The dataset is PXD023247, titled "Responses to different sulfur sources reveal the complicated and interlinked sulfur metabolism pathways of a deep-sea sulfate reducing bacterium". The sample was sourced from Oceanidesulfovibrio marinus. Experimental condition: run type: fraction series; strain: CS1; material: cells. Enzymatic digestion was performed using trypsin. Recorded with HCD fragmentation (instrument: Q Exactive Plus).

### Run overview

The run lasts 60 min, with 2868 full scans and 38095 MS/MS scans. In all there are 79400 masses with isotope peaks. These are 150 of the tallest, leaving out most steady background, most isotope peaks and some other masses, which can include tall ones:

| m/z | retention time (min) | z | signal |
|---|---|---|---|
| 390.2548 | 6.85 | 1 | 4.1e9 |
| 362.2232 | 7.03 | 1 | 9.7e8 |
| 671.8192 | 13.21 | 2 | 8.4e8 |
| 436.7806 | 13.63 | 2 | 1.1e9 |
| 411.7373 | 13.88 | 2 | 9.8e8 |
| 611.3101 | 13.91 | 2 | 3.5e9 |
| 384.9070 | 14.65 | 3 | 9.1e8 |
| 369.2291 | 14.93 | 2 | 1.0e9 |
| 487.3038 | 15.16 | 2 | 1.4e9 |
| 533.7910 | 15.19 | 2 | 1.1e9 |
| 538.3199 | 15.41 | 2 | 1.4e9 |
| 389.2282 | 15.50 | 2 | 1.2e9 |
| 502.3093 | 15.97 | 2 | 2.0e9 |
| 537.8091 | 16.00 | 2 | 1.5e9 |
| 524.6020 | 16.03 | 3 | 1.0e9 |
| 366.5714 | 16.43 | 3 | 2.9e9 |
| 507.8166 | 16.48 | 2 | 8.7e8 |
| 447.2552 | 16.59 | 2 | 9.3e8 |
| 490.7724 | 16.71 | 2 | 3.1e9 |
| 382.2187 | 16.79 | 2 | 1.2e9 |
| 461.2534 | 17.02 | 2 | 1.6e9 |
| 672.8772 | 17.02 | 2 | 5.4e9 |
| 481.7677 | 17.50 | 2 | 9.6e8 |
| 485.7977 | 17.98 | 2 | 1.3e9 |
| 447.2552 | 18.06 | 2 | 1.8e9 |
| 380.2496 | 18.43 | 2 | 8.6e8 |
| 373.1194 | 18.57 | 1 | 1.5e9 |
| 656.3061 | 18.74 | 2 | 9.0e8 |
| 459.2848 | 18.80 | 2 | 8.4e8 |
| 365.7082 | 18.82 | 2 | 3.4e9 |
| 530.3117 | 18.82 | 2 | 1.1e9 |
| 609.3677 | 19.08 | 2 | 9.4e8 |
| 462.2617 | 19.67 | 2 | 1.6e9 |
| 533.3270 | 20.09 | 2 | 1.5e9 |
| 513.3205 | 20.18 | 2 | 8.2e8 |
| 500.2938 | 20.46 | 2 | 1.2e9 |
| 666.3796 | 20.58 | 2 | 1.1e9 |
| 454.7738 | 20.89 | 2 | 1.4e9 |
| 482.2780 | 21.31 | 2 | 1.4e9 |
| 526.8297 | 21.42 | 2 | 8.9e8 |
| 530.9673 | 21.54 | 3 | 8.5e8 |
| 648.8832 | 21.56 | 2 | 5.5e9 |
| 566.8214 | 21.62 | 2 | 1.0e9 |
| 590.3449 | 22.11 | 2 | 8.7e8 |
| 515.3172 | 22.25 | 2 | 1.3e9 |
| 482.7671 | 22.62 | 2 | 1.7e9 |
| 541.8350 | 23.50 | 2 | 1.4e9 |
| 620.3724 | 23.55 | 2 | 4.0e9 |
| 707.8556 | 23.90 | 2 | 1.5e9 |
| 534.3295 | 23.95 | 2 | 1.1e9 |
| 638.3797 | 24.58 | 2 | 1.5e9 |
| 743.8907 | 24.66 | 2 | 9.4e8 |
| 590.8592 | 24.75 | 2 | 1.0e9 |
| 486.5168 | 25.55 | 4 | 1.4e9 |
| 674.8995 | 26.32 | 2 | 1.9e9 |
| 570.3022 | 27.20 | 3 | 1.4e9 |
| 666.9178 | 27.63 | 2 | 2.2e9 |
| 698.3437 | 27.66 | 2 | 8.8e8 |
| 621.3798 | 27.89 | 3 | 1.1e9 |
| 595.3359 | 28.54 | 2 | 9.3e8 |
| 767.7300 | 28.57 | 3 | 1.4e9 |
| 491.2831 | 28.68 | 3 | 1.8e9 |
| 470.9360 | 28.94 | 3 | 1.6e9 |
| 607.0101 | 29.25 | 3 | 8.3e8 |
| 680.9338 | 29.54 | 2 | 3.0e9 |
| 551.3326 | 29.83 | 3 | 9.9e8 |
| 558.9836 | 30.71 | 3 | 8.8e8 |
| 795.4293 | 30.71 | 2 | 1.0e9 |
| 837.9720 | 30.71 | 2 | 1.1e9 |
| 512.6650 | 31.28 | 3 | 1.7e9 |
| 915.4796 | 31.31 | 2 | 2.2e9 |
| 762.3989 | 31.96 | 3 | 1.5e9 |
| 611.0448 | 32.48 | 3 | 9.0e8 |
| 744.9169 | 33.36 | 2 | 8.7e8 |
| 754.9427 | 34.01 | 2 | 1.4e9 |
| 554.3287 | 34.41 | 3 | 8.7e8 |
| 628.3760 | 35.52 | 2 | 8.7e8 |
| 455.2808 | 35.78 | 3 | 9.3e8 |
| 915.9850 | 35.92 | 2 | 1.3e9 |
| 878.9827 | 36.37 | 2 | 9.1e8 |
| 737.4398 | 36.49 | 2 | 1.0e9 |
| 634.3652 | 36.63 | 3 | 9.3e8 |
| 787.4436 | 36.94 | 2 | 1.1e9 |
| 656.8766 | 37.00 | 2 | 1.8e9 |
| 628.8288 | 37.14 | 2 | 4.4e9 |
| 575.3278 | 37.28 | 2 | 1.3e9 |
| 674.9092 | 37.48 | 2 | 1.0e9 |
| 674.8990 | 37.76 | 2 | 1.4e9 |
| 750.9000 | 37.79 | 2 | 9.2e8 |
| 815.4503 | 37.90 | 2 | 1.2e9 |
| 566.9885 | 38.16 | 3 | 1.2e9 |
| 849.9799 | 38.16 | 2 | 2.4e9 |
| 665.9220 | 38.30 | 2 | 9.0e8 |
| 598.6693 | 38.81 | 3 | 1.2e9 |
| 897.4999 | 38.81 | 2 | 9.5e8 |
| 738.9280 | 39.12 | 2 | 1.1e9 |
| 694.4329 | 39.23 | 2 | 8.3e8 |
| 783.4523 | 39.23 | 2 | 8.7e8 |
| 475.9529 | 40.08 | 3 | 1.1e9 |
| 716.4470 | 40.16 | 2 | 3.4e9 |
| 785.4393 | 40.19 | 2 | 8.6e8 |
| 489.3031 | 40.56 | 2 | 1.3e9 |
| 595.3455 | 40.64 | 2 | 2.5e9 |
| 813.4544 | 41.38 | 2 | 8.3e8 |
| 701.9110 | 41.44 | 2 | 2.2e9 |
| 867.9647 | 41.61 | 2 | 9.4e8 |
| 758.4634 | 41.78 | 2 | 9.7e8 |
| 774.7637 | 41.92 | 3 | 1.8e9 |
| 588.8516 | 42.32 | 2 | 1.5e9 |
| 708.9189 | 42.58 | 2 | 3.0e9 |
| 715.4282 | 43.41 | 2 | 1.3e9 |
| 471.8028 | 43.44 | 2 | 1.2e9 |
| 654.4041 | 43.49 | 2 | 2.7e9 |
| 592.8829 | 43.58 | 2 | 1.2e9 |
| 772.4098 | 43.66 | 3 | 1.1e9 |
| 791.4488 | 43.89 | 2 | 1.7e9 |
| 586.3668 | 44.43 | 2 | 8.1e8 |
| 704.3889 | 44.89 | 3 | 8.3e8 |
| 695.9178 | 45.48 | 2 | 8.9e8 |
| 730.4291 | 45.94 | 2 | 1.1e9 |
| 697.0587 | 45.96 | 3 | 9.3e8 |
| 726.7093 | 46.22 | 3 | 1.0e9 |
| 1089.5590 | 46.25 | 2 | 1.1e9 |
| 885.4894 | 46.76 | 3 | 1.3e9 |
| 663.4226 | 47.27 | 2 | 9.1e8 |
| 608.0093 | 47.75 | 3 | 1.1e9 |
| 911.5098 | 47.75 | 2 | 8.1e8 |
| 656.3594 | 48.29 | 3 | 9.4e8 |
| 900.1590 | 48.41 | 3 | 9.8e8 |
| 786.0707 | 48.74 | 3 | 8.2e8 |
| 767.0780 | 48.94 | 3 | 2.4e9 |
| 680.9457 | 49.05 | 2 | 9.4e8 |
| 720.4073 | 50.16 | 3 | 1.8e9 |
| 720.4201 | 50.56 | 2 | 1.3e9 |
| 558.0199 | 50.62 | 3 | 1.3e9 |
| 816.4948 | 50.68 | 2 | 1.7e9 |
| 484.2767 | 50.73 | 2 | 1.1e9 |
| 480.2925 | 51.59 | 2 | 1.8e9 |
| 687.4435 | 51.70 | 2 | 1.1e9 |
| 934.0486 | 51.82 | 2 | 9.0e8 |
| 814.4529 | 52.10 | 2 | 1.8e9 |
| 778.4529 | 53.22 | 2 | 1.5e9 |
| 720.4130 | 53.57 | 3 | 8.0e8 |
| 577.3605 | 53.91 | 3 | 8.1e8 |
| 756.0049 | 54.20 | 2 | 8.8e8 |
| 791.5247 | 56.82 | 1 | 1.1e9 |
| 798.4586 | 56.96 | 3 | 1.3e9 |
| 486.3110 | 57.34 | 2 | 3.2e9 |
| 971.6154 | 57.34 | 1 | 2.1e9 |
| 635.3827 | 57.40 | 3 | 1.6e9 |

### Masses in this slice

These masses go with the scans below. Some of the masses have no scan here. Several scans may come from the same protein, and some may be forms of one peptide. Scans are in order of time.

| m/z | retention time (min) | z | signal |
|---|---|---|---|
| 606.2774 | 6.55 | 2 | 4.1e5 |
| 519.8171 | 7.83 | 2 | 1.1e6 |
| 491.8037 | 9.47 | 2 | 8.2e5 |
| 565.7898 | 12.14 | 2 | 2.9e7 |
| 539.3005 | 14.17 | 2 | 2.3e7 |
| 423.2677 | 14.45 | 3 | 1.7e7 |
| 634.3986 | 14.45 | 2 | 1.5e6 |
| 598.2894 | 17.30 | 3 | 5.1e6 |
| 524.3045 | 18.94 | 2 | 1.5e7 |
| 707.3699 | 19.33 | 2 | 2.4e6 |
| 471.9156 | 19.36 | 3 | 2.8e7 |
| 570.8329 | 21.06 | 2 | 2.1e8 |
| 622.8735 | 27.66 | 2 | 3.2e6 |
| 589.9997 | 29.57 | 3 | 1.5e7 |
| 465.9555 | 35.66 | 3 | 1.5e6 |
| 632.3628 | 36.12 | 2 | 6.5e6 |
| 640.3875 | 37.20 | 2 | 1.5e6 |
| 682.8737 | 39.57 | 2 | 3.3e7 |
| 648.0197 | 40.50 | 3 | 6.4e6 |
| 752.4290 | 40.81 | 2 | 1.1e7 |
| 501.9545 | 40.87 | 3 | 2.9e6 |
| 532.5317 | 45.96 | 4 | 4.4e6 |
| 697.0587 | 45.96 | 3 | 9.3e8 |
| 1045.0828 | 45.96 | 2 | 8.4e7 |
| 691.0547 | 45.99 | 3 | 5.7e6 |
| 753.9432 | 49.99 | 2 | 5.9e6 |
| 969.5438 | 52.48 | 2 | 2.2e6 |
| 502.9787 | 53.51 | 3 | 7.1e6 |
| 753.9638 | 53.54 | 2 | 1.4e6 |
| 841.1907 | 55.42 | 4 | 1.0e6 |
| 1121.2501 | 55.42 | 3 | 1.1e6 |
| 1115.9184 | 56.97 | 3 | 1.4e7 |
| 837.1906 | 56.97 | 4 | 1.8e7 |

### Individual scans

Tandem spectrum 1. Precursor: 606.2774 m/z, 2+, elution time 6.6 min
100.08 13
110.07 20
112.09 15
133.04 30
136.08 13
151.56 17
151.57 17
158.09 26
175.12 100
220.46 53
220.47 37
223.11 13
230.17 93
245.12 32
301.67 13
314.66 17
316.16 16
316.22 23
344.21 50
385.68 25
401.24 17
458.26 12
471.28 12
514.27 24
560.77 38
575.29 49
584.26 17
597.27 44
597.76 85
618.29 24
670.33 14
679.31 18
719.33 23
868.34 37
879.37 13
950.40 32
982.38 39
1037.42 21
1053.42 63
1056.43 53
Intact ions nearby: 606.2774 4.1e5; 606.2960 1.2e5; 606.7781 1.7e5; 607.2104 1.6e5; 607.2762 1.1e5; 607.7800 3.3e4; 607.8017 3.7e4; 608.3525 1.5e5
Ion assignments:
112.09  imm. R-NH3
133.04  imm. C(cam)
158.09  y1-NH3
175.12  y1
230.17  cleaved tag
245.12  y2-NH3
316.16  y3-NH3
316.22  a1
344.21  b1
401.24  b2
458.26  b3
597.27  precursor-H2O 2+
597.76  precursor-NH3 2+
618.29  b4
719.33  b5
868.34  y8
879.37  b6
950.40  b7
1037.42  b8
Peptide matches:
1. (tmt)-NGGC(cam)TC(cam)ASR	very strong
Protein: Nucleotide sugar dehydrogenase (DQK91_13895, A0A6P1ZHS2)

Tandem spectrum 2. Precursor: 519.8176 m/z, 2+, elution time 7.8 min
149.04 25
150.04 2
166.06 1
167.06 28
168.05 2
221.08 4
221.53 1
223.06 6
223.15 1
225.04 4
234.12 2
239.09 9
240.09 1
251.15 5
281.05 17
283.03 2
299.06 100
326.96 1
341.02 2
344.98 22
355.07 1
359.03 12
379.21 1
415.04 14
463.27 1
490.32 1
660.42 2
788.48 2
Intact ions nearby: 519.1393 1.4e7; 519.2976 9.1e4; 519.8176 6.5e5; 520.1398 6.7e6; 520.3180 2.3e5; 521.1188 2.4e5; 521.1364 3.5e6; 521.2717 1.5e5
Ion assignments:
223.15  a2
251.15  b2
379.21  b3
463.27  y6 2+
490.32  y2
660.42  y4
788.48  y5
Peptide matches:
1. LHQAVNK(tmt)	moderate
Protein: Small ribosomal subunit protein bS20 (rpsT, A0A6P1ZMC0), if the peptide is right

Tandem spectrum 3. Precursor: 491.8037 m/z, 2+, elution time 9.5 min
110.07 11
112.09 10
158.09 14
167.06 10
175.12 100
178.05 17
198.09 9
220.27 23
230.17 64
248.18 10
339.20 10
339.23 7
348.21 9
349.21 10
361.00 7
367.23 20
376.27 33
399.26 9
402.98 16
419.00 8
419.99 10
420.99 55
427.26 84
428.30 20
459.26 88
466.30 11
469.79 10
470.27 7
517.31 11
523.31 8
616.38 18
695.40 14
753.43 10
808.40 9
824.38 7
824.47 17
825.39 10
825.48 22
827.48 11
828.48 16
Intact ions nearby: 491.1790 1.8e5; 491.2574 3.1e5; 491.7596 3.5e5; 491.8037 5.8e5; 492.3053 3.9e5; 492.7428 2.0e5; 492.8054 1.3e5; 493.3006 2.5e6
Ion assignments:
110.07  imm. H
112.09  imm. R-NH3
158.09  y1-NH3
175.12  y1
230.17  cleaved tag
339.20  b5-H2O 2+
339.23  a1
348.21  b5 2+
367.23  b1
466.30  b2
517.31  y5
616.38  y6
695.40  b5
Peptide matches:
1. (tmt)-HVAGTIR	very strong
Protein: Histone deacetylase (E8L03_09980, A0ABX6NG29)

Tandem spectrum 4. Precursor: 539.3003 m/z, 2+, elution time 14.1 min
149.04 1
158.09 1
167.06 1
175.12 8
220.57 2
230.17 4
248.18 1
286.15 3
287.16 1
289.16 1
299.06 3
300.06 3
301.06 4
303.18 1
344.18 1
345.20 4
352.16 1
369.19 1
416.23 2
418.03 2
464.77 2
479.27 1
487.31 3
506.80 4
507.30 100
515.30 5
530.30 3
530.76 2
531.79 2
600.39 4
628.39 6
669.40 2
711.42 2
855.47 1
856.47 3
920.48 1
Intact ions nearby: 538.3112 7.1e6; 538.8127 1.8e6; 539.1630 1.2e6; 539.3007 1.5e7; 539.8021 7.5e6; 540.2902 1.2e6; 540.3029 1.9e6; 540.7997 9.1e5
Ion assignments:
158.09  y1-NH3
175.12  y1
230.17  cleaved tag
286.15  y2-NH3
303.18  y2
345.20  b1
416.23  b2
487.31  a3
507.30  precursor-CH4SO 2+
515.30  b3
530.30  precursor-H2O 2+
600.39  a4
628.39  b4
669.40  y6-CH4SO
711.42  b5-CH4SO
Peptide matches:
1. (tmt)-DAVIM(ox)QR	very strong
Protein: Efflux RND transporter periplasmic adaptor subunit (DQK91_01460, A0A6P1ZQ27)

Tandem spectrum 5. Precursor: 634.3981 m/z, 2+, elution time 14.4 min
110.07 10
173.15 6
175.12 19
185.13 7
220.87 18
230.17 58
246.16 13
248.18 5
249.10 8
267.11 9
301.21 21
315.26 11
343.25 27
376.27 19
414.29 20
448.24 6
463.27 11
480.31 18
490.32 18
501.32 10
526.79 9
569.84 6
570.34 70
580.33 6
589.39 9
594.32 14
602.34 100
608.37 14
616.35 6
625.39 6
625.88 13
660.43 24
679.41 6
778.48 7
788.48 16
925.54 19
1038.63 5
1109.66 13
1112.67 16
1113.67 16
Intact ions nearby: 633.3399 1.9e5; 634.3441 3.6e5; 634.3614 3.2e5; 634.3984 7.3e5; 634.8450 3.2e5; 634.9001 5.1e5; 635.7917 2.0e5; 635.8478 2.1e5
Ion assignments:
110.07  imm. H
230.17  cleaved tag
315.26  a1
343.25  b1
376.27  y1
463.27  y6 2+
480.31  b2
490.32  y2
589.39  y3
608.37  b3
625.39  precursor-H2O 2+
625.88  precursor-NH3 2+
660.43  y4
679.41  b4
778.48  b5
788.48  y5
925.54  y6
Peptide matches:
1. (tmt)-LHQAVNK(tmt)	very strong
Protein: Small ribosomal subunit protein bS20 (rpsT, A0A6P1ZMC0)

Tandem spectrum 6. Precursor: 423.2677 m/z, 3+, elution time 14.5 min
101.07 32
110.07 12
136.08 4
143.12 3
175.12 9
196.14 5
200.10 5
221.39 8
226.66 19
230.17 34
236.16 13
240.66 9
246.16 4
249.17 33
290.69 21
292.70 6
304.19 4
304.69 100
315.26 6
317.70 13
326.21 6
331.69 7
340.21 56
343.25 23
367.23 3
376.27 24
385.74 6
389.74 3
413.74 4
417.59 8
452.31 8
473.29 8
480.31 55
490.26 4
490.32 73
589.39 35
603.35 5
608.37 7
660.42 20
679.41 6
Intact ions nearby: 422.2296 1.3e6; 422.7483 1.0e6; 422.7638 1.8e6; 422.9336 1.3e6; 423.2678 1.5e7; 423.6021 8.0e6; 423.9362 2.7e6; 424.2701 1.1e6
The same neutral mass as scan 5, in a different charge state and at about the same time. Shared peaks include scan 5's b1, b2, b3, b4, y1, y2, y3 and y4.
Ion assignments:
101.07  imm. Q
110.07  imm. H
200.10  int. QA
230.17  cleaved tag
240.66  b2 2+
304.69  b3 2+
315.26  a1
331.69  b4-NH3 2+
340.21  b4 2+
343.25  b1
376.27  y1
389.74  b5 2+
417.59  precursor-NH3 3+
452.31  a2
473.29  y2-NH3
480.31  b2
490.32  y2
589.39  y3
608.37  b3
660.42  y4
679.41  b4
Peptide matches:
1. (tmt)-LHQAVNK(tmt)	very strong
Protein: Small ribosomal subunit protein bS20 (rpsT, A0A6P1ZMC0)

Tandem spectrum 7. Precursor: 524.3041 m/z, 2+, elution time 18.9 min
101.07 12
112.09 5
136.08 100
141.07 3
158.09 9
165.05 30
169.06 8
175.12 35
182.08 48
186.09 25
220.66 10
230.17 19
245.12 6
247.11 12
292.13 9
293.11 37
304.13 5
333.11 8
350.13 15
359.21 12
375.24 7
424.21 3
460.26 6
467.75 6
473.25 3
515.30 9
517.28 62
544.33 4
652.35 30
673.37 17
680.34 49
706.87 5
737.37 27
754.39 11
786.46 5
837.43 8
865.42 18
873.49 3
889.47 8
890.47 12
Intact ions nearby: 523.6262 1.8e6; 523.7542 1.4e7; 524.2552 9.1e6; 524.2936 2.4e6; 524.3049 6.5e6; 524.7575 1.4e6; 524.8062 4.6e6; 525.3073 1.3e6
Ion assignments:
112.09  imm. R-NH3
158.09  y1-NH3
175.12  y1
230.17  cleaved tag
245.12  y2-NH3
375.24  y3
515.30  precursor-H2O 2+
544.33  b3
673.37  b4
786.46  b5
873.49  b6
Peptide matches:
1. (tmt)-SINELSR	very weak
Protein: PLD phosphodiesterase domain-containing protein (E8L03_04965, A0ABX6NCK8), if the peptide is right

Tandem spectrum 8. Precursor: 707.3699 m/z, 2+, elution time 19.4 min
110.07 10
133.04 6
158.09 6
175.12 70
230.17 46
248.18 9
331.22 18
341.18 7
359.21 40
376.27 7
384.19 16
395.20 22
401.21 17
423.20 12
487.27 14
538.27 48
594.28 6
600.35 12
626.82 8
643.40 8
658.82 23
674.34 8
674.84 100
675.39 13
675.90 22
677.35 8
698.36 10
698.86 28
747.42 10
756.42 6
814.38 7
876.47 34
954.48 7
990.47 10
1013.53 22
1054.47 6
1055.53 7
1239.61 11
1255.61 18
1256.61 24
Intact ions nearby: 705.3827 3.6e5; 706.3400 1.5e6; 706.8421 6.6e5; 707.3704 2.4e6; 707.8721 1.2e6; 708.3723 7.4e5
Ion assignments:
110.07  imm. H
158.09  y1-NH3
175.12  y1
230.17  cleaved tag
331.22  a1
359.21  b1
384.19  y3-NH3
401.21  y3
487.27  b2
538.27  y4
600.35  b3
698.36  precursor-H2O 2+
698.86  precursor-NH3 2+
747.42  b4
814.38  y6
876.47  b5
1013.53  b6
1055.53  y8
1239.61  b8
Peptide matches:
1. (tmt)-EQIFEHPER	very strong
Protein: ABC transporter ATP-binding protein (E8L03_05595, A0ABX6NCV2)

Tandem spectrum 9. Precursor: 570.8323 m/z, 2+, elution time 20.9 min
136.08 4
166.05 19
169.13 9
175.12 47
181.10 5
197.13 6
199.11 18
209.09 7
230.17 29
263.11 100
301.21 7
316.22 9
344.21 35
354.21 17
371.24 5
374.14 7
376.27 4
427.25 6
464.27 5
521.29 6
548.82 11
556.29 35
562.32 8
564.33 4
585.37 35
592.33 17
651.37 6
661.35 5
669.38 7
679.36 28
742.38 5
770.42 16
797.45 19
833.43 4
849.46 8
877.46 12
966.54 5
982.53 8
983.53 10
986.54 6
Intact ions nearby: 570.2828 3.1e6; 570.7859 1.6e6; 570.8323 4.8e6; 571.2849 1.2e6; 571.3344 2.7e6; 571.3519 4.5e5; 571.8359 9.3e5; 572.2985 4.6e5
Ion assignments:
169.13  int. PV-CO
175.12  y1
181.10  int. TP-H2O
197.13  int. PV
199.11  int. TP
230.17  cleaved tag
316.22  a1
344.21  b1
354.21  y3-NH3
371.24  y3
556.29  b3
562.32  precursor-NH3 2+
585.37  y5
651.37  b4-H2O
669.38  b4
770.42  b5
797.45  y7
849.46  b6-H2O
966.54  b7
Peptide matches:
1. (tmt)-NPDLTPVR	very strong
Protein: Nucleotide sugar dehydrogenase (DQK91_13895, A0A6P1ZHS2)

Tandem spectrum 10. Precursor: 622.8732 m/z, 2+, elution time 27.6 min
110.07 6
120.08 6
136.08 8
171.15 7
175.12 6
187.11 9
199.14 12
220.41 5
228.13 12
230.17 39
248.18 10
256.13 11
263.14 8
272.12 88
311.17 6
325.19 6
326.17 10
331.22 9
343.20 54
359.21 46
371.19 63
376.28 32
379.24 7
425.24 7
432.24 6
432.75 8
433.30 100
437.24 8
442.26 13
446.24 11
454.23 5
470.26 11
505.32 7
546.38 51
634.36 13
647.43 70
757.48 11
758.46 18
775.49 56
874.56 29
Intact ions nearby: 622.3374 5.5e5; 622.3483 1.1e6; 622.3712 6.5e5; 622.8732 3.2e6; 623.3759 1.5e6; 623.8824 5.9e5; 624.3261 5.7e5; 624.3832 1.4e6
Ion assignments:
171.15  int. VV-CO
199.14  int. VV
228.13  int. VQ
230.17  cleaved tag
272.12  b3
343.20  a4
371.19  b4
376.28  y1
379.24  y5-H2O 2+
433.30  y2
442.26  a5
470.26  b5
546.38  y3
647.43  y4
757.48  y5-H2O
758.46  y5-NH3
775.49  y5
874.56  y6
Peptide matches:
1. VGDVVQTLGK(tmt)	very strong
Protein: Mechanosensitive ion channel family protein (DQK91_15825, A0A6P1ZDD9)

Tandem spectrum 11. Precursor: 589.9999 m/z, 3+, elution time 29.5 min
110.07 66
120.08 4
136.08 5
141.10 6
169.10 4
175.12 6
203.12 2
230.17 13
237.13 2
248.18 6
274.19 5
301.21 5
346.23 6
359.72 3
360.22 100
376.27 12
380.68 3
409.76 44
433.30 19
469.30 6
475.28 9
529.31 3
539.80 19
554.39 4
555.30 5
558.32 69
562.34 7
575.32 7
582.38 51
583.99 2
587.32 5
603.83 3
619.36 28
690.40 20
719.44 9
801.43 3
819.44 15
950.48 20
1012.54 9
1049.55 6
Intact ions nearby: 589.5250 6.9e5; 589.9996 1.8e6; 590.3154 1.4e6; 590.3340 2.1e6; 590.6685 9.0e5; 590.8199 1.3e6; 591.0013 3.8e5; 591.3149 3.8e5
Ion assignments:
110.07  imm. H
141.10  int. PA-CO
169.10  int. PA
230.17  cleaved tag
237.13  int. HV
301.21  b1
360.22  b5 2+
376.27  y1
409.76  b6 2+
433.30  y2
469.30  b3
475.28  b7 2+
539.80  b8 2+
554.39  a4
562.34  y3
575.32  b9 2+
582.38  b4
583.99  precursor-H2O 3+
603.83  b10 2+
619.36  y4
690.40  y5
719.44  b5
801.43  y6-H2O
819.44  y6
950.48  y7
1049.55  y8
Peptide matches:
1. (tmt)-APALHVMEAGEGK(tmt)	very strong
Protein: Mechanosensitive ion channel family protein (DQK91_15825, A0A6P1ZDD9)

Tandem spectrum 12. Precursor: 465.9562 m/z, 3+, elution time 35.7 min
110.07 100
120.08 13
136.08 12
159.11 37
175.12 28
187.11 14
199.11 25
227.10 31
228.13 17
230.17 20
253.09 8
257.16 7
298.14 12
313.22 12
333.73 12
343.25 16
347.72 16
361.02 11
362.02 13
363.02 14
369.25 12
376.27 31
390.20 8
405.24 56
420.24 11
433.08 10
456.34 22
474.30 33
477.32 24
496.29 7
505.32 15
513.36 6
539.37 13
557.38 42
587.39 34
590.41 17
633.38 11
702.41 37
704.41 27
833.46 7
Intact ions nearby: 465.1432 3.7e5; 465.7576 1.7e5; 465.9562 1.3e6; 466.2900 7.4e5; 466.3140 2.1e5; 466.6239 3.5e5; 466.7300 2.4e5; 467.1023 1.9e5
Ion assignments:
110.07  imm. H
175.12  y1
230.17  cleaved tag
253.09  int. HD
257.16  y2-NH3
343.25  b1
347.72  b4 2+
405.24  b5 2+
420.24  y7 2+
456.34  b2
474.30  y4
496.29  b7-H2O 2+
539.37  b3-H2O
557.38  b3
587.39  y5
702.41  y6
Peptide matches:
1. (tmt)-LITHDLSIVR	very strong
Protein: ABC transporter ATP-binding protein (E8L03_05595, A0ABX6NCV2)

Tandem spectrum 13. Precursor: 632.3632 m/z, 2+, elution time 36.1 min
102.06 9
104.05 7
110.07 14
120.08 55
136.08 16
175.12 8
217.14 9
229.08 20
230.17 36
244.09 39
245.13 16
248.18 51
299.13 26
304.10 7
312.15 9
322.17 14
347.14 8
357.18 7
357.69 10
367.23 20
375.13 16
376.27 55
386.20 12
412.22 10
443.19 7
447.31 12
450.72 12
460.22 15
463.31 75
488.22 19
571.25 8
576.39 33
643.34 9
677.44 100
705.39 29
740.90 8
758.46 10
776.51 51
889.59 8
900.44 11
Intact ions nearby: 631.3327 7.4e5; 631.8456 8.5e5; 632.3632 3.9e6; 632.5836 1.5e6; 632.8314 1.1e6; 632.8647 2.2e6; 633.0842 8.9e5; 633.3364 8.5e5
Ion assignments:
104.05  imm. M
217.14  int. ML-CO
230.17  cleaved tag
244.09  b3
245.13  int. ML
304.10  int. GDM
347.14  a4
375.13  b4
376.27  y1
460.22  a5
463.31  y2
488.22  b5
576.39  y3
677.44  y4
776.51  y5
889.59  y6
Peptide matches:
1. AGDMLVTLSK(tmt)	very strong
Protein: Efflux RND transporter periplasmic adaptor subunit (DQK91_01460, A0A6P1ZQ27)

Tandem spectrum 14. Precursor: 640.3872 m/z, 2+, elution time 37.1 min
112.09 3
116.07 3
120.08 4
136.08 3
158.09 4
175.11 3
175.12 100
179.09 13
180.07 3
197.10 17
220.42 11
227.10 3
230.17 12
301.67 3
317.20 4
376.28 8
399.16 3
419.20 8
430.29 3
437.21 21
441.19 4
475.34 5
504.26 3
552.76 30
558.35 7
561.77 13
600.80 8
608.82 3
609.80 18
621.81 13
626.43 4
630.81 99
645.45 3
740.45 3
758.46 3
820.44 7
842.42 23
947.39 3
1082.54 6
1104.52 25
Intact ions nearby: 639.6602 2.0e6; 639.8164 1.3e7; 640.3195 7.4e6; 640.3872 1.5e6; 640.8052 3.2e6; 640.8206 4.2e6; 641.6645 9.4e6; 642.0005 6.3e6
Ion assignments:
120.08  imm. F
230.17  cleaved tag
376.28  y1
Peptide matches:
1. (tmt)-FVVVDDK(tmt)	weak
2. (tmt)-SNFGAVVK(tmt)	very weak
The fragments do not clearly separate these candidates.
Protein: PLD phosphodiesterase domain-containing protein (E8L03_04965, A0ABX6NCK8), if the peptide is right

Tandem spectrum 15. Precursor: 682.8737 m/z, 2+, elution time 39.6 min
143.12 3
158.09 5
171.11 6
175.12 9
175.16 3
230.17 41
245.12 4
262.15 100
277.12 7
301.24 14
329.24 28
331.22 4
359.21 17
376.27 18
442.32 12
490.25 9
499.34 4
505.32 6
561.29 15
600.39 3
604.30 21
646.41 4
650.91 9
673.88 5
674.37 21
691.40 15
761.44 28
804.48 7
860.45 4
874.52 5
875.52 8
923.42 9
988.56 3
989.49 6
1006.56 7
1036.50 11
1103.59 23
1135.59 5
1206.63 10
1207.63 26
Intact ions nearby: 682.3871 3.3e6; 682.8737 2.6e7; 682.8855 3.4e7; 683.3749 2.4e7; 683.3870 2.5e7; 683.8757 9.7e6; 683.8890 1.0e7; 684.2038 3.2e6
Ion assignments:
143.12  int. IG-CO
158.09  y1-NH3
171.11  int. IG
175.12  y1
230.17  cleaved tag
245.12  y2-NH3
262.15  y2
301.24  a1
329.24  b1
442.32  b2
499.34  b3
604.30  y5
646.41  b4
761.44  b5
874.52  b6
923.42  y8
988.56  b7
1036.50  y9
1103.59  b8
Peptide matches:
1. (tmt)-VIGFDINDSR	very strong
Protein: Nucleotide sugar dehydrogenase (DQK91_13895, A0A6P1ZHS2)
Probably mixed in: (tmt)-EMAIWEK(tmt) (2+, m/z 682.89): y1 376.27, b2 490.25, y2 505.32, b3 561.29, b4 674.37, y3 691.40, y4 804.48, b5 860.45, y5 875.52, b6 989.49, y6 1006.56

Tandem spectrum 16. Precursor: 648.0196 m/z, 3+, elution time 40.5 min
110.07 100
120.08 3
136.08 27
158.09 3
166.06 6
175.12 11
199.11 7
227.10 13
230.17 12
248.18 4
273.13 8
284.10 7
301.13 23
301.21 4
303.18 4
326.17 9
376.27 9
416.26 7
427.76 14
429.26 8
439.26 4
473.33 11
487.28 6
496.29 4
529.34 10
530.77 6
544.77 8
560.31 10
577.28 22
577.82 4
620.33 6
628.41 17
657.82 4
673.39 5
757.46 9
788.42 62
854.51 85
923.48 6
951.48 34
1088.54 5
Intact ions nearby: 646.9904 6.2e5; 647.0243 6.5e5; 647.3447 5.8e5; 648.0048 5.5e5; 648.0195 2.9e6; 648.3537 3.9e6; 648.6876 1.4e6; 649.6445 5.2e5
Ion assignments:
110.07  imm. H
136.08  imm. Y
158.09  y1-NH3
175.12  y1
199.11  int. PE-CO
227.10  int. PE
230.17  cleaved tag
273.13  int. YH-CO
301.13  int. YH
301.21  b1
303.18  y3
326.17  int. PEV
416.26  y4
427.76  y8 2+
429.26  b2
439.26  int. PEVI
487.28  y9-H2O 2+
496.29  y9 2+
529.34  y5
544.77  b7 2+
560.31  b3
577.82  y10 2+
628.41  y6
657.82  b9 2+
673.39  b4
757.46  y7
788.42  b5
854.51  y8
923.48  a6
951.48  b6
1088.54  b7
Peptide matches:
1. (tmt)-AQMLDYHPEVILAGR	very strong
Protein: Nucleotide sugar dehydrogenase (DQK91_13895, A0A6P1ZHS2)

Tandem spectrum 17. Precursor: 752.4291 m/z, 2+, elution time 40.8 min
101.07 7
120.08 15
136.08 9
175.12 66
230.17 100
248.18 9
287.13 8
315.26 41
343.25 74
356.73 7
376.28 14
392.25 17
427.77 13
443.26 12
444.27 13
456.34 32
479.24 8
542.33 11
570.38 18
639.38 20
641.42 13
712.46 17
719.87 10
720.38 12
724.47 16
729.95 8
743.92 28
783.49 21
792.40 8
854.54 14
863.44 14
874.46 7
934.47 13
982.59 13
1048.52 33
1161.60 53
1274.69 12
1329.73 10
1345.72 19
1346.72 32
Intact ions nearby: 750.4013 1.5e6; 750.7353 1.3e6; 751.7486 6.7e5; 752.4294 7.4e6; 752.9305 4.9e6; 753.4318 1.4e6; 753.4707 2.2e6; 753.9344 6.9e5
Ion assignments:
101.07  imm. Q
120.08  imm. F
175.12  y1
230.17  cleaved tag
287.13  y2-NH3
315.26  a1
343.25  b1
456.34  b2
570.38  b3
641.42  b4
712.46  b5
743.92  precursor-NH3 2+
783.49  b6
792.40  y7
854.54  b7
863.44  y8
934.47  y9
982.59  b8
1048.52  y10
1161.60  y11
1329.73  b11
Peptide matches:
1. (tmt)-ILNAAAAQFAER	very strong
Protein: TetR/AcrR family transcriptional regulator (DQK91_10310, A0A6P1ZGU6)

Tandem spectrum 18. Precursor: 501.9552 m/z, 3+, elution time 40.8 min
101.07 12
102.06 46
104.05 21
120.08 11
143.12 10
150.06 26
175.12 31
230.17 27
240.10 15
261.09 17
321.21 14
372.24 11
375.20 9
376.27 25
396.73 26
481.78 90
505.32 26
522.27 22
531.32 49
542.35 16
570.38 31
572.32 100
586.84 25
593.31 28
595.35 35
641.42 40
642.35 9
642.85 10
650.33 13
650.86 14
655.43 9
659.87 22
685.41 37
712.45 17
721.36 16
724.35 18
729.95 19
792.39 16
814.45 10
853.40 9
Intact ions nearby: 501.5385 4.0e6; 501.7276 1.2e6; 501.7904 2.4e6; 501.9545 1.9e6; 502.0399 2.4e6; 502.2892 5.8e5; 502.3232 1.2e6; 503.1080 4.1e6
Same neutral mass as scan 17, in a different charge state and at about the same time. The peaks in common include scan 17's b3, b4, b5, y1 and y7.
Ion assignments:
101.07  imm. Q
102.06  imm. E
120.08  imm. F
175.12  y1
230.17  cleaved tag
375.20  y3
522.27  y4
570.38  b3
641.42  b4
650.33  y5
712.45  b5
721.36  y6
792.39  y7
Peptide matches:
1. (tmt)-ILNAAAAQFAER	very strong
Protein: TetR/AcrR family transcriptional regulator (DQK91_10310, A0A6P1ZGU6)

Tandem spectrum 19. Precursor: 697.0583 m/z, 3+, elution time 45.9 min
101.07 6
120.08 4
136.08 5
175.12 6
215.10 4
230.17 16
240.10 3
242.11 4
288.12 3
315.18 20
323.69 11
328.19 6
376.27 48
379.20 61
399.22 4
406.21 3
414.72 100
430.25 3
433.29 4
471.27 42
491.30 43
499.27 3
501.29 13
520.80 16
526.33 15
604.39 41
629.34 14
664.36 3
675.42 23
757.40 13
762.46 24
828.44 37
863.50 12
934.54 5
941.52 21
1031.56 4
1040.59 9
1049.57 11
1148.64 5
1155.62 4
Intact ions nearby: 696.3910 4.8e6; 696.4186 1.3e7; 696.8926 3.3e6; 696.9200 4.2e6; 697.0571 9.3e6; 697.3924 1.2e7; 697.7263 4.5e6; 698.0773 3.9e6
Ion assignments:
101.07  imm. Q
215.10  int. VD
230.17  cleaved tag
288.12  int. DAT
328.19  int. LVD
376.27  y1
399.22  int. ALVD
430.25  b2
491.30  y2
501.29  b3
604.39  y3
629.34  b4
675.42  y4
757.40  b5
762.46  y5
828.44  b6
863.50  y6
934.54  y7
941.52  b7
1031.56  y8-H2O
1040.59  b8
1049.57  y8
1148.64  y9
1155.62  b9
Peptide matches:
1. (tmt)-EAAQQALVDATSALDK(tmt)	very strong
Protein: Small ribosomal subunit protein bS20 (rpsT, A0A6P1ZMC0)

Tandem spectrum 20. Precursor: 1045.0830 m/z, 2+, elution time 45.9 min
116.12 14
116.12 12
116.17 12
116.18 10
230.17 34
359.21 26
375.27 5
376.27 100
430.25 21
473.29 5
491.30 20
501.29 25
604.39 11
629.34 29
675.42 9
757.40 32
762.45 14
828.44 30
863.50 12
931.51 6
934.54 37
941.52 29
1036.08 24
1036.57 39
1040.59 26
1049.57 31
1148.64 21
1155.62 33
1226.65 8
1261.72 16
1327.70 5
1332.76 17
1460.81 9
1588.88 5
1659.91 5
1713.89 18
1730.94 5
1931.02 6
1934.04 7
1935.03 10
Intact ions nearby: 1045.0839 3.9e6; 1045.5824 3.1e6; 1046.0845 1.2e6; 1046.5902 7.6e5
The same neutral mass as scan 19, at another charge and at about the same time. Shared peaks include scan 19's y2, y3, y4, y5, y6, y7, y8 and y9.
Ion assignments:
230.17  cleaved tag
359.21  b1
376.27  y1
430.25  b2
473.29  a3
491.30  y2
501.29  b3
604.39  y3
629.34  b4
675.42  y4
757.40  b5
762.45  y5
828.44  b6
863.50  y6
934.54  y7
941.52  b7
1036.08  precursor-H2O 2+
1036.57  precursor-NH3 2+
1040.59  b8
1049.57  y8
1148.64  y9
1155.62  b9
1226.65  b10
1261.72  y10
1327.70  b11
1332.76  y11
1460.81  y12
1588.88  y13
1659.91  y14
1713.89  b15
1730.94  y15
Peptide matches:
1. (tmt)-EAAQQALVDATSALDK(tmt)	very strong
Protein: Small ribosomal subunit protein bS20 (rpsT, A0A6P1ZMC0)

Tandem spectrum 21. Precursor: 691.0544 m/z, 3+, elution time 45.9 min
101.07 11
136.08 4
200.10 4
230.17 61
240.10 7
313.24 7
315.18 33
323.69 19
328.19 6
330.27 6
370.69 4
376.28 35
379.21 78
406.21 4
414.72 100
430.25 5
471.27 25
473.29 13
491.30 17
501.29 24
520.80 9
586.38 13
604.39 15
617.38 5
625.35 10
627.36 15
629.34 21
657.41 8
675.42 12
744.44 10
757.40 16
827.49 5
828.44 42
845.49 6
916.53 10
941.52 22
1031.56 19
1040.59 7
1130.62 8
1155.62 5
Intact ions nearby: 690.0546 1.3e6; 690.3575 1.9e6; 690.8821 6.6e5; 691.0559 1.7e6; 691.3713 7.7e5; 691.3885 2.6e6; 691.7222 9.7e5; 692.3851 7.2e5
Relative to scan 20, the neutral mass is about 18.01 Da lighter. Recurring here: that scan's b6, b7, b8, b9, y1, y2, y3 and y4. Moved by the same mass: that scan's y5 to 744.44, y6 to 845.49, y7 to 916.53, y8 to 1031.56, y9 to 1130.62.
Ion assignments:
101.07  imm. Q
200.10  int. AQ
230.17  cleaved tag
328.19  int. LVD
376.28  y1
430.25  b2
473.29  a3
491.30  y2
501.29  b3
586.38  y3-H2O
604.39  y3
629.34  b4
657.41  y4-H2O
675.42  y4
744.44  y5
757.40  b5
828.44  b6
845.49  y6
916.53  y7
941.52  b7
1031.56  y8
1040.59  b8
1130.62  y9
1155.62  b9
Peptide matches:
1. (tmt)-EAAQQALVDATS(-h2o)ALDK(tmt)	moderate
2. (tmt)-EAAQQALVDAT(-h2o)SALDK(tmt)	very weak
3. (tmt)-EAAQQALVDATSALD(-h2o)K(tmt)	very weak
The site of the modification is ambiguous.
Protein: Small ribosomal subunit protein bS20 (rpsT, A0A6P1ZMC0)

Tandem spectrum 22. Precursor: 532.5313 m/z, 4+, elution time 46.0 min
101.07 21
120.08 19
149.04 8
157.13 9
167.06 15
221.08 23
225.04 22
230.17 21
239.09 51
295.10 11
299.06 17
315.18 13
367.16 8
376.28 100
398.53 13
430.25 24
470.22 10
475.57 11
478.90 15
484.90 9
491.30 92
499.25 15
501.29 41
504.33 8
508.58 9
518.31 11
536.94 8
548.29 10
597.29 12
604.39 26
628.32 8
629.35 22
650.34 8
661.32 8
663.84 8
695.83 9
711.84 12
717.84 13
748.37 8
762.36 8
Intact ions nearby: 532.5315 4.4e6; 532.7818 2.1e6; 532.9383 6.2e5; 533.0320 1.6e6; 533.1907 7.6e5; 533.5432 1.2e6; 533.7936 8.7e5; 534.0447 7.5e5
Ion assignments:
101.07  imm. Q
230.17  cleaved tag
376.28  y1
430.25  b2
491.30  y2
501.29  b3
604.39  y3
629.35  b4
650.34  y10 2+
Peptide matches:
1. (tmt)-EAAQQALVDATSALDK(tmt) and a calcium ion in place of two protons (+37.947 Da), position not fixed by the fragments	weak
Protein: Small ribosomal subunit protein bS20 (rpsT, A0A6P1ZMC0), if the peptide is right

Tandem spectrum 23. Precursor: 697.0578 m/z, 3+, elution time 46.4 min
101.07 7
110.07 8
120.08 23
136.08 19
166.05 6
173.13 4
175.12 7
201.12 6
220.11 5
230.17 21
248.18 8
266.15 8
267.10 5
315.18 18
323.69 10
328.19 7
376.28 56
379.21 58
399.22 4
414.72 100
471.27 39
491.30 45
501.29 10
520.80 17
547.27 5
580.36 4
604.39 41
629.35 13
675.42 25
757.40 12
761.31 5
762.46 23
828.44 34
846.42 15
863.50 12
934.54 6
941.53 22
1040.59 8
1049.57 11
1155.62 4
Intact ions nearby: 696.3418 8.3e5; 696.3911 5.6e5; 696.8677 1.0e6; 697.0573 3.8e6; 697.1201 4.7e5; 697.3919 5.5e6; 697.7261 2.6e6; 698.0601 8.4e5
Same neutral mass as scan 20, in a different charge state. The peaks in common include that scan's y1, y2, y3, y4, y5, y6, y7 and y8.
Ion assignments:
101.07  imm. Q
230.17  cleaved tag
328.19  int. LVD
376.28  y1
399.22  int. ALVD
491.30  y2
501.29  b3
604.39  y3
629.35  b4
675.42  y4
757.40  b5
762.46  y5
828.44  b6
863.50  y6
934.54  y7
941.53  b7
1040.59  b8
1049.57  y8
1155.62  b9
Peptide matches:
1. (tmt)-EAAQQALVDATSALDK(tmt)	very strong
Protein: Small ribosomal subunit protein bS20 (rpsT, A0A6P1ZMC0)

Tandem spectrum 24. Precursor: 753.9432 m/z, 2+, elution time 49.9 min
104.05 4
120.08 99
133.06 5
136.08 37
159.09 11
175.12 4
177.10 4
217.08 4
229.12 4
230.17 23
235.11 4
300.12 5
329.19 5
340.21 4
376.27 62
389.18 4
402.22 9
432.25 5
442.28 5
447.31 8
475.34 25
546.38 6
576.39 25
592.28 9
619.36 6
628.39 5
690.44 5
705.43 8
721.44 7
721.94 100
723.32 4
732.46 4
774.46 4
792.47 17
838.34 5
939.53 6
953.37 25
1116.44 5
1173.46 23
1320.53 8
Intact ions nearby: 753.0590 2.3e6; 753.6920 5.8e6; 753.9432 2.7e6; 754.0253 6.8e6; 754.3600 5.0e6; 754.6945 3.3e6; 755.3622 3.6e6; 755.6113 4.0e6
Ion assignments:
104.05  imm. M
159.09  imm. W
230.17  cleaved tag
376.27  y1
402.22  b2
475.34  y2
546.38  y3
628.39  b4
721.94  precursor-CH4SO 2+
732.46  y4
Peptide matches:
1. (tmt)-GDLLM(ox)WAVK(tmt)	very strong
Protein: Efflux RND transporter periplasmic adaptor subunit (DQK91_01460, A0A6P1ZQ27)
Probably mixed in: (tmt)-AMC(cam)MDDYGFFSETVK(tmt) (3+, m/z 753.69): b2 432.25, y3 576.39, b3 592.28, y4 705.43, b4 723.32, y5 792.47, b5 838.34, y6 939.53, b6 953.37, b7 1116.44, b8 1173.46, b9 1320.53

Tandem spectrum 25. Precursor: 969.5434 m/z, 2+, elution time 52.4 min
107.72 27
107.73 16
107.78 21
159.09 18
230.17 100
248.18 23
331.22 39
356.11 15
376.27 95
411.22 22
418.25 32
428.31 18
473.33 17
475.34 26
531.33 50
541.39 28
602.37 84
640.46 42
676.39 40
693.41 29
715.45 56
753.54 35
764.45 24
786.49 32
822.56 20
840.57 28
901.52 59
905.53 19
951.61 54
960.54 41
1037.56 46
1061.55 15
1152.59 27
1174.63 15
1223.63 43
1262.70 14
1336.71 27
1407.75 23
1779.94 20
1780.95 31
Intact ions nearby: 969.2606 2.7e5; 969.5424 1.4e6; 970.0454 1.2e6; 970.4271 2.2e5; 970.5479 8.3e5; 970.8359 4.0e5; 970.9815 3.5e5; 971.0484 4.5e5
Ion assignments: no ion series assigned
Peptide matches: no peptide assigned

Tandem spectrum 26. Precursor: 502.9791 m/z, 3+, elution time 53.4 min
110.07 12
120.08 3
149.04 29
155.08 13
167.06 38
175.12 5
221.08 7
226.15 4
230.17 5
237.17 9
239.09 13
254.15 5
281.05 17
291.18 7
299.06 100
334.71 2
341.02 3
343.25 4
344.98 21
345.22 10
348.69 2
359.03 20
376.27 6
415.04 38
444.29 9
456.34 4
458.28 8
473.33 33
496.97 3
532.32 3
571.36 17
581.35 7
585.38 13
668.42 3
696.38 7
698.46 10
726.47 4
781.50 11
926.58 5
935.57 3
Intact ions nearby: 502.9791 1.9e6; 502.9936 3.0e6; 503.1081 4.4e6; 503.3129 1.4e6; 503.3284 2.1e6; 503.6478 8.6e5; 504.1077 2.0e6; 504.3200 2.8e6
Ion assignments:
110.07  imm. H
175.12  y1
230.17  cleaved tag
291.18  y5 2+
343.25  b1
345.22  y3
348.69  y6 2+
444.29  y4
456.34  b2
496.97  precursor-H2O 3+
532.32  b7 2+
581.35  y5
585.38  b3
696.38  y6
698.46  b4
926.58  b6
Peptide matches:
1. (tmt)-IIELLDHVGIR	very strong
Protein: ABC transporter ATP-binding protein (E8L03_05595, A0ABX6NCV2)
Probably mixed in: (tmt)-LDIPLPGVPK(tmt) (3+, m/z 502.99): y1 376.27, b2 458.28, y2 473.33, b3 571.36, b4 668.42, y5 726.47, b5 781.50, b7 935.57

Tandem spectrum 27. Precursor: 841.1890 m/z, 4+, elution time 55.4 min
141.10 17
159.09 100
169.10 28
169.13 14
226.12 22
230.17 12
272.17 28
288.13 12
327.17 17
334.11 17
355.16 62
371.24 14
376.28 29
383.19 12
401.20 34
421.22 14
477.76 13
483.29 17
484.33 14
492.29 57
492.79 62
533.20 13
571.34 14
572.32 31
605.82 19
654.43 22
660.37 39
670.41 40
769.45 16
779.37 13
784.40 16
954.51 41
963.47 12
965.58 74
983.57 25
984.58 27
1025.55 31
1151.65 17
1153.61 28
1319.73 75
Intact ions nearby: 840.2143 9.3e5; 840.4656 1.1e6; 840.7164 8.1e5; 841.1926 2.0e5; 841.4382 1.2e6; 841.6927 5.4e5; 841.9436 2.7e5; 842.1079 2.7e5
Ion assignments:
141.10  int. PA-CO
159.09  imm. W
169.10  int. PA
226.12  int. PAG
230.17  cleaved tag
272.17  y2
288.13  int. TW
334.11  int. GM(ox)E
355.16  int. PAGE
371.24  y3
383.19  int. PDGL
401.20  int. EAVT
483.29  y9 2+
484.33  y4
572.32  b3
654.43  y6
660.37  y13 2+
769.45  y7
784.40  b5
954.51  b7
965.58  y9
1025.55  b8
1151.65  y11
1153.61  b9
1319.73  y13
Peptide matches:
1. (tmt)-IDNPDGLAQGM(ox)EAVTWVPAGEPVDAVLVPR	strong
Protein: Efflux RND transporter periplasmic adaptor subunit (DQK91_01460, A0A6P1ZQ27)

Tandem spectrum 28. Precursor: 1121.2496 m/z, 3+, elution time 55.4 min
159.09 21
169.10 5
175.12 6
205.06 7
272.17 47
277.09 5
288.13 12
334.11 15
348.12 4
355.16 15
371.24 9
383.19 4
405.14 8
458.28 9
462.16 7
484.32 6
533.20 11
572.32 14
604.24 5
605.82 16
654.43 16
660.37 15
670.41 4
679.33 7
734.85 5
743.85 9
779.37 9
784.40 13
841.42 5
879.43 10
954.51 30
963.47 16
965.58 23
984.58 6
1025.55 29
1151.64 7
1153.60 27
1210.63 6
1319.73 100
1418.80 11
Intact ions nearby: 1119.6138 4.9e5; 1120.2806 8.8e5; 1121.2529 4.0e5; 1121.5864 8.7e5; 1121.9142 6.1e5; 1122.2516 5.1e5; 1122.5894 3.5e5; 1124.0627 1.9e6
Same neutral mass as scan 27, at another charge and at about the same time. The peaks in common include that scan's y2, y3, y4, y6, y9, y11, y13 and y13 2+.
Ion assignments:
159.09  imm. W
169.10  int. PA
175.12  y1
205.06  int. GM(ox)
272.17  y2
277.09  int. M(ox)E
288.13  int. TW
334.11  int. GM(ox)E
348.12  int. M(ox)EA
355.16  int. PAGE
371.24  y3
383.19  int. PDGL
405.14  int. GM(ox)EA
458.28  b2
462.16  int. QGM(ox)E
484.32  y4
572.32  b3
654.43  y6
660.37  y13 2+
784.40  b5
841.42  b6
954.51  b7
965.58  y9
1025.55  b8
1151.64  y11
1153.60  b9
1210.63  b10
1319.73  y13
1418.80  y14
Peptide matches:
1. (tmt)-IDNPDGLAQGM(ox)EAVTWVPAGEPVDAVLVPR	very strong
Protein: Efflux RND transporter periplasmic adaptor subunit (DQK91_01460, A0A6P1ZQ27)

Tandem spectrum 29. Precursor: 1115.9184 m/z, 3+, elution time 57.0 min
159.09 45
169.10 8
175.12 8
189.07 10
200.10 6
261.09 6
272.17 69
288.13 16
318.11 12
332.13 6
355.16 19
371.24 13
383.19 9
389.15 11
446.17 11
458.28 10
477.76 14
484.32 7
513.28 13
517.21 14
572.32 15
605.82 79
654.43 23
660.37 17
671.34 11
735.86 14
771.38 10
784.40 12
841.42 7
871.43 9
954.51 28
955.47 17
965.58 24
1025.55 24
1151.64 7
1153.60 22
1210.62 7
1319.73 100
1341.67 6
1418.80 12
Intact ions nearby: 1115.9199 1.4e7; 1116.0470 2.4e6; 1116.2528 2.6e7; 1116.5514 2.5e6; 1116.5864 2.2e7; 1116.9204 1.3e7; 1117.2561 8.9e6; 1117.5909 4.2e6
Relative to scan 27, this peptide measures about 15.99 Da lighter. Recurring here: scan 27's y2, y3, y4, y6, y9, y11, y13 and y13 2+.
Ion assignments:
159.09  imm. W
169.10  int. PA
175.12  y1
189.07  int. GM
200.10  int. AQ
261.09  int. ME
272.17  y2
288.13  int. TW
318.11  int. GME
332.13  int. MEA
355.16  int. PAGE
371.24  y3
383.19  int. PDGL
389.15  int. GMEA
446.17  int. QGME
458.28  b2
484.32  y4
572.32  b3
654.43  y6
660.37  y13 2+
784.40  b5
841.42  b6
954.51  b7
965.58  y9
1025.55  b8
1151.64  y11
1153.60  b9
1210.62  b10
1319.73  y13
1341.67  b11
1418.80  y14
Peptide matches:
1. (tmt)-IDNPDGLAQGMEAVTWVPAGEPVDAVLVPR	very strong
Protein: Efflux RND transporter periplasmic adaptor subunit (DQK91_01460, A0A6P1ZQ27)

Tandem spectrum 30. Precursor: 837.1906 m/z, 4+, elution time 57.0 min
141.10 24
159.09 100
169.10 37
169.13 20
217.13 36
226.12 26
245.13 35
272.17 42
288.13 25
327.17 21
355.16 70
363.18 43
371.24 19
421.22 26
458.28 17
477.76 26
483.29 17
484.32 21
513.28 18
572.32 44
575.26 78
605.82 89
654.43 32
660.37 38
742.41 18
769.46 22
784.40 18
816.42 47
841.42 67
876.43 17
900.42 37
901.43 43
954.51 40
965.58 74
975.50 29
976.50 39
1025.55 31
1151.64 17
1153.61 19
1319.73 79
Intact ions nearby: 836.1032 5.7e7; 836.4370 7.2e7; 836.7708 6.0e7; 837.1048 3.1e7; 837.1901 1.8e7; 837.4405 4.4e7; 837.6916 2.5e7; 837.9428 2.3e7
Same neutral mass as scan 29, at another charge and at about the same time. The peaks in common include that scan's y2, y3, y4, y6, y9, y11, y13 and y13 2+.
Ion assignments:
141.10  int. PA-CO
159.09  imm. W
169.10  int. PA
226.12  int. PAG
272.17  y2
288.13  int. TW
355.16  int. PAGE
371.24  y3
458.28  b2
483.29  y9 2+
484.32  y4
572.32  b3
654.43  y6
660.37  y13 2+
769.46  y7
784.40  b5
841.42  b6
954.51  b7
965.58  y9
1025.55  b8
1151.64  y11
1153.61  b9
1319.73  y13
Peptide matches:
1. (tmt)-IDNPDGLAQGMEAVTWVPAGEPVDAVLVPR	very strong
Protein: Efflux RND transporter periplasmic adaptor subunit (DQK91_01460, A0A6P1ZQ27)

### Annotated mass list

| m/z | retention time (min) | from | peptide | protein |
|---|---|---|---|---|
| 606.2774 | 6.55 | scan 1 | (tmt)-NGGC(cam)TC(cam)ASR | Nucleotide sugar dehydrogenase (A0A6P1ZHS2) |
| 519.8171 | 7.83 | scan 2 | LHQAVNK(tmt) (uncertain) | rpsT, if the peptide is right |
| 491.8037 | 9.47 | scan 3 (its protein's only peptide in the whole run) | (tmt)-HVAGTIR | Histone deacetylase (A0ABX6NG29) (rests on one peptide) |
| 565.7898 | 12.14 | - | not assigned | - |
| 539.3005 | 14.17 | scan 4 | (tmt)-DAVIM(ox)QR | Efflux RND transporter periplasmic adaptor subunit (A0A6P1ZQ27) |
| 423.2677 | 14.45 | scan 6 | (tmt)-LHQAVNK(tmt) | rpsT |
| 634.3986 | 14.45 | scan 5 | (tmt)-LHQAVNK(tmt) | rpsT |
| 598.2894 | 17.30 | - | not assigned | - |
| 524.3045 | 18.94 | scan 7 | (tmt)-SINELSR (only a guess) | PLD phosphodiesterase domain-containing protein (A0ABX6NCK8), if the peptide is right |
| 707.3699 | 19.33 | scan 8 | (tmt)-EQIFEHPER | ABC transporter ATP-binding protein (A0ABX6NCV2) |
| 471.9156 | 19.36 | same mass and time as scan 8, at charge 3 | (tmt)-EQIFEHPER | ABC transporter ATP-binding protein (A0ABX6NCV2) |
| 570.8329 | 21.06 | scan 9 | (tmt)-NPDLTPVR | Nucleotide sugar dehydrogenase (A0A6P1ZHS2) |
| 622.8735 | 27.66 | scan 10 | VGDVVQTLGK(tmt) | Mechanosensitive ion channel family protein (A0A6P1ZDD9) |
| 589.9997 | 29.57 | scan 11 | (tmt)-APALHVMEAGEGK(tmt) | Mechanosensitive ion channel family protein (A0A6P1ZDD9) |
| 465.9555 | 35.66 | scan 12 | (tmt)-LITHDLSIVR | ABC transporter ATP-binding protein (A0ABX6NCV2) |
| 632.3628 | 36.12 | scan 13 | AGDMLVTLSK(tmt) | Efflux RND transporter periplasmic adaptor subunit (A0A6P1ZQ27) |
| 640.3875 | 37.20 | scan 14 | (tmt)-FVVVDDK(tmt) (uncertain) | PLD phosphodiesterase domain-containing protein (A0ABX6NCK8), if the peptide is right |
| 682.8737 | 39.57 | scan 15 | (tmt)-VIGFDINDSR | Nucleotide sugar dehydrogenase (A0A6P1ZHS2) |
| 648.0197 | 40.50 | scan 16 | (tmt)-AQMLDYHPEVILAGR | Nucleotide sugar dehydrogenase (A0A6P1ZHS2) |
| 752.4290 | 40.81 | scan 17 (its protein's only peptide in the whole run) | (tmt)-ILNAAAAQFAER | TetR/AcrR family transcriptional regulator (A0A6P1ZGU6) (rests on one peptide) |
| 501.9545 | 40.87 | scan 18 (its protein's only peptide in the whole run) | (tmt)-ILNAAAAQFAER | TetR/AcrR family transcriptional regulator (A0A6P1ZGU6) (rests on one peptide) |
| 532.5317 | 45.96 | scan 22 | (tmt)-EAAQQALVDATSALDK(tmt) with a calcium ion in place of two protons (+37.947 Da); the site is not settled (only a guess) | rpsT, if the peptide is right |
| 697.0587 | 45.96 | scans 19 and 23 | (tmt)-EAAQQALVDATSALDK(tmt) | rpsT |
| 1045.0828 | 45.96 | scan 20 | (tmt)-EAAQQALVDATSALDK(tmt) | rpsT |
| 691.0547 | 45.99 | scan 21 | (tmt)-EAAQQALVDATS(-h2o)ALDK(tmt) (site uncertain) | rpsT |
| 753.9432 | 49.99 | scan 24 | (tmt)-GDLLM(ox)WAVK(tmt) | Efflux RND transporter periplasmic adaptor subunit (A0A6P1ZQ27) |
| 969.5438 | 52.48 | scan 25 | not assigned | - |
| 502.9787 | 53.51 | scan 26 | (tmt)-IIELLDHVGIR | ABC transporter ATP-binding protein (A0ABX6NCV2) |
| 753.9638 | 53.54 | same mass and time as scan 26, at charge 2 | (tmt)-IIELLDHVGIR | ABC transporter ATP-binding protein (A0ABX6NCV2) |
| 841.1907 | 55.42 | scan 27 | (tmt)-IDNPDGLAQGM(ox)EAVTWVPAGEPVDAVLVPR | Efflux RND transporter periplasmic adaptor subunit (A0A6P1ZQ27) |
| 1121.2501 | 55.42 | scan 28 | (tmt)-IDNPDGLAQGM(ox)EAVTWVPAGEPVDAVLVPR | Efflux RND transporter periplasmic adaptor subunit (A0A6P1ZQ27) |
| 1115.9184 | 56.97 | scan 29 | (tmt)-IDNPDGLAQGMEAVTWVPAGEPVDAVLVPR | Efflux RND transporter periplasmic adaptor subunit (A0A6P1ZQ27) |
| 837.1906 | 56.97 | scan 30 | (tmt)-IDNPDGLAQGMEAVTWVPAGEPVDAVLVPR | Efflux RND transporter periplasmic adaptor subunit (A0A6P1ZQ27) |

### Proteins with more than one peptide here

- Scans 1, 9, 15 and 16: 4 peptides of Nucleotide sugar dehydrogenase (DQK91_13895, A0A6P1ZHS2). These scans cover residues 37-46, 98-105, 278-292 and 313-321 of its 438 residues.
- Scans 4, 13, 24, 27, 28, 29 and 30: 4 peptides of Efflux RND transporter periplasmic adaptor subunit (DQK91_01460, A0A6P1ZQ27). These scans cover residues 99-108 and 273-318 of its 379 residues.
- Scans 5, 6, 19, 20, 21 and 23: 2 peptides of Small ribosomal subunit protein bS20 (rpsT, A0A6P1ZMC0). These scans cover residues 45-60 and 79-85 of its 90 residues. Scans 2 and 22 may belong here too.
- Scans 8, 12 and 26: 3 peptides of ABC transporter ATP-binding protein (E8L03_05595, A0ABX6NCV2). These scans cover residues 133-143, 211-220 and 241-249 of its 540 residues.
- Scans 10 and 11: 2 peptides of Mechanosensitive ion channel family protein (DQK91_15825, A0A6P1ZDD9). These scans cover residues 141-150 and 297-309 of its 311 residues.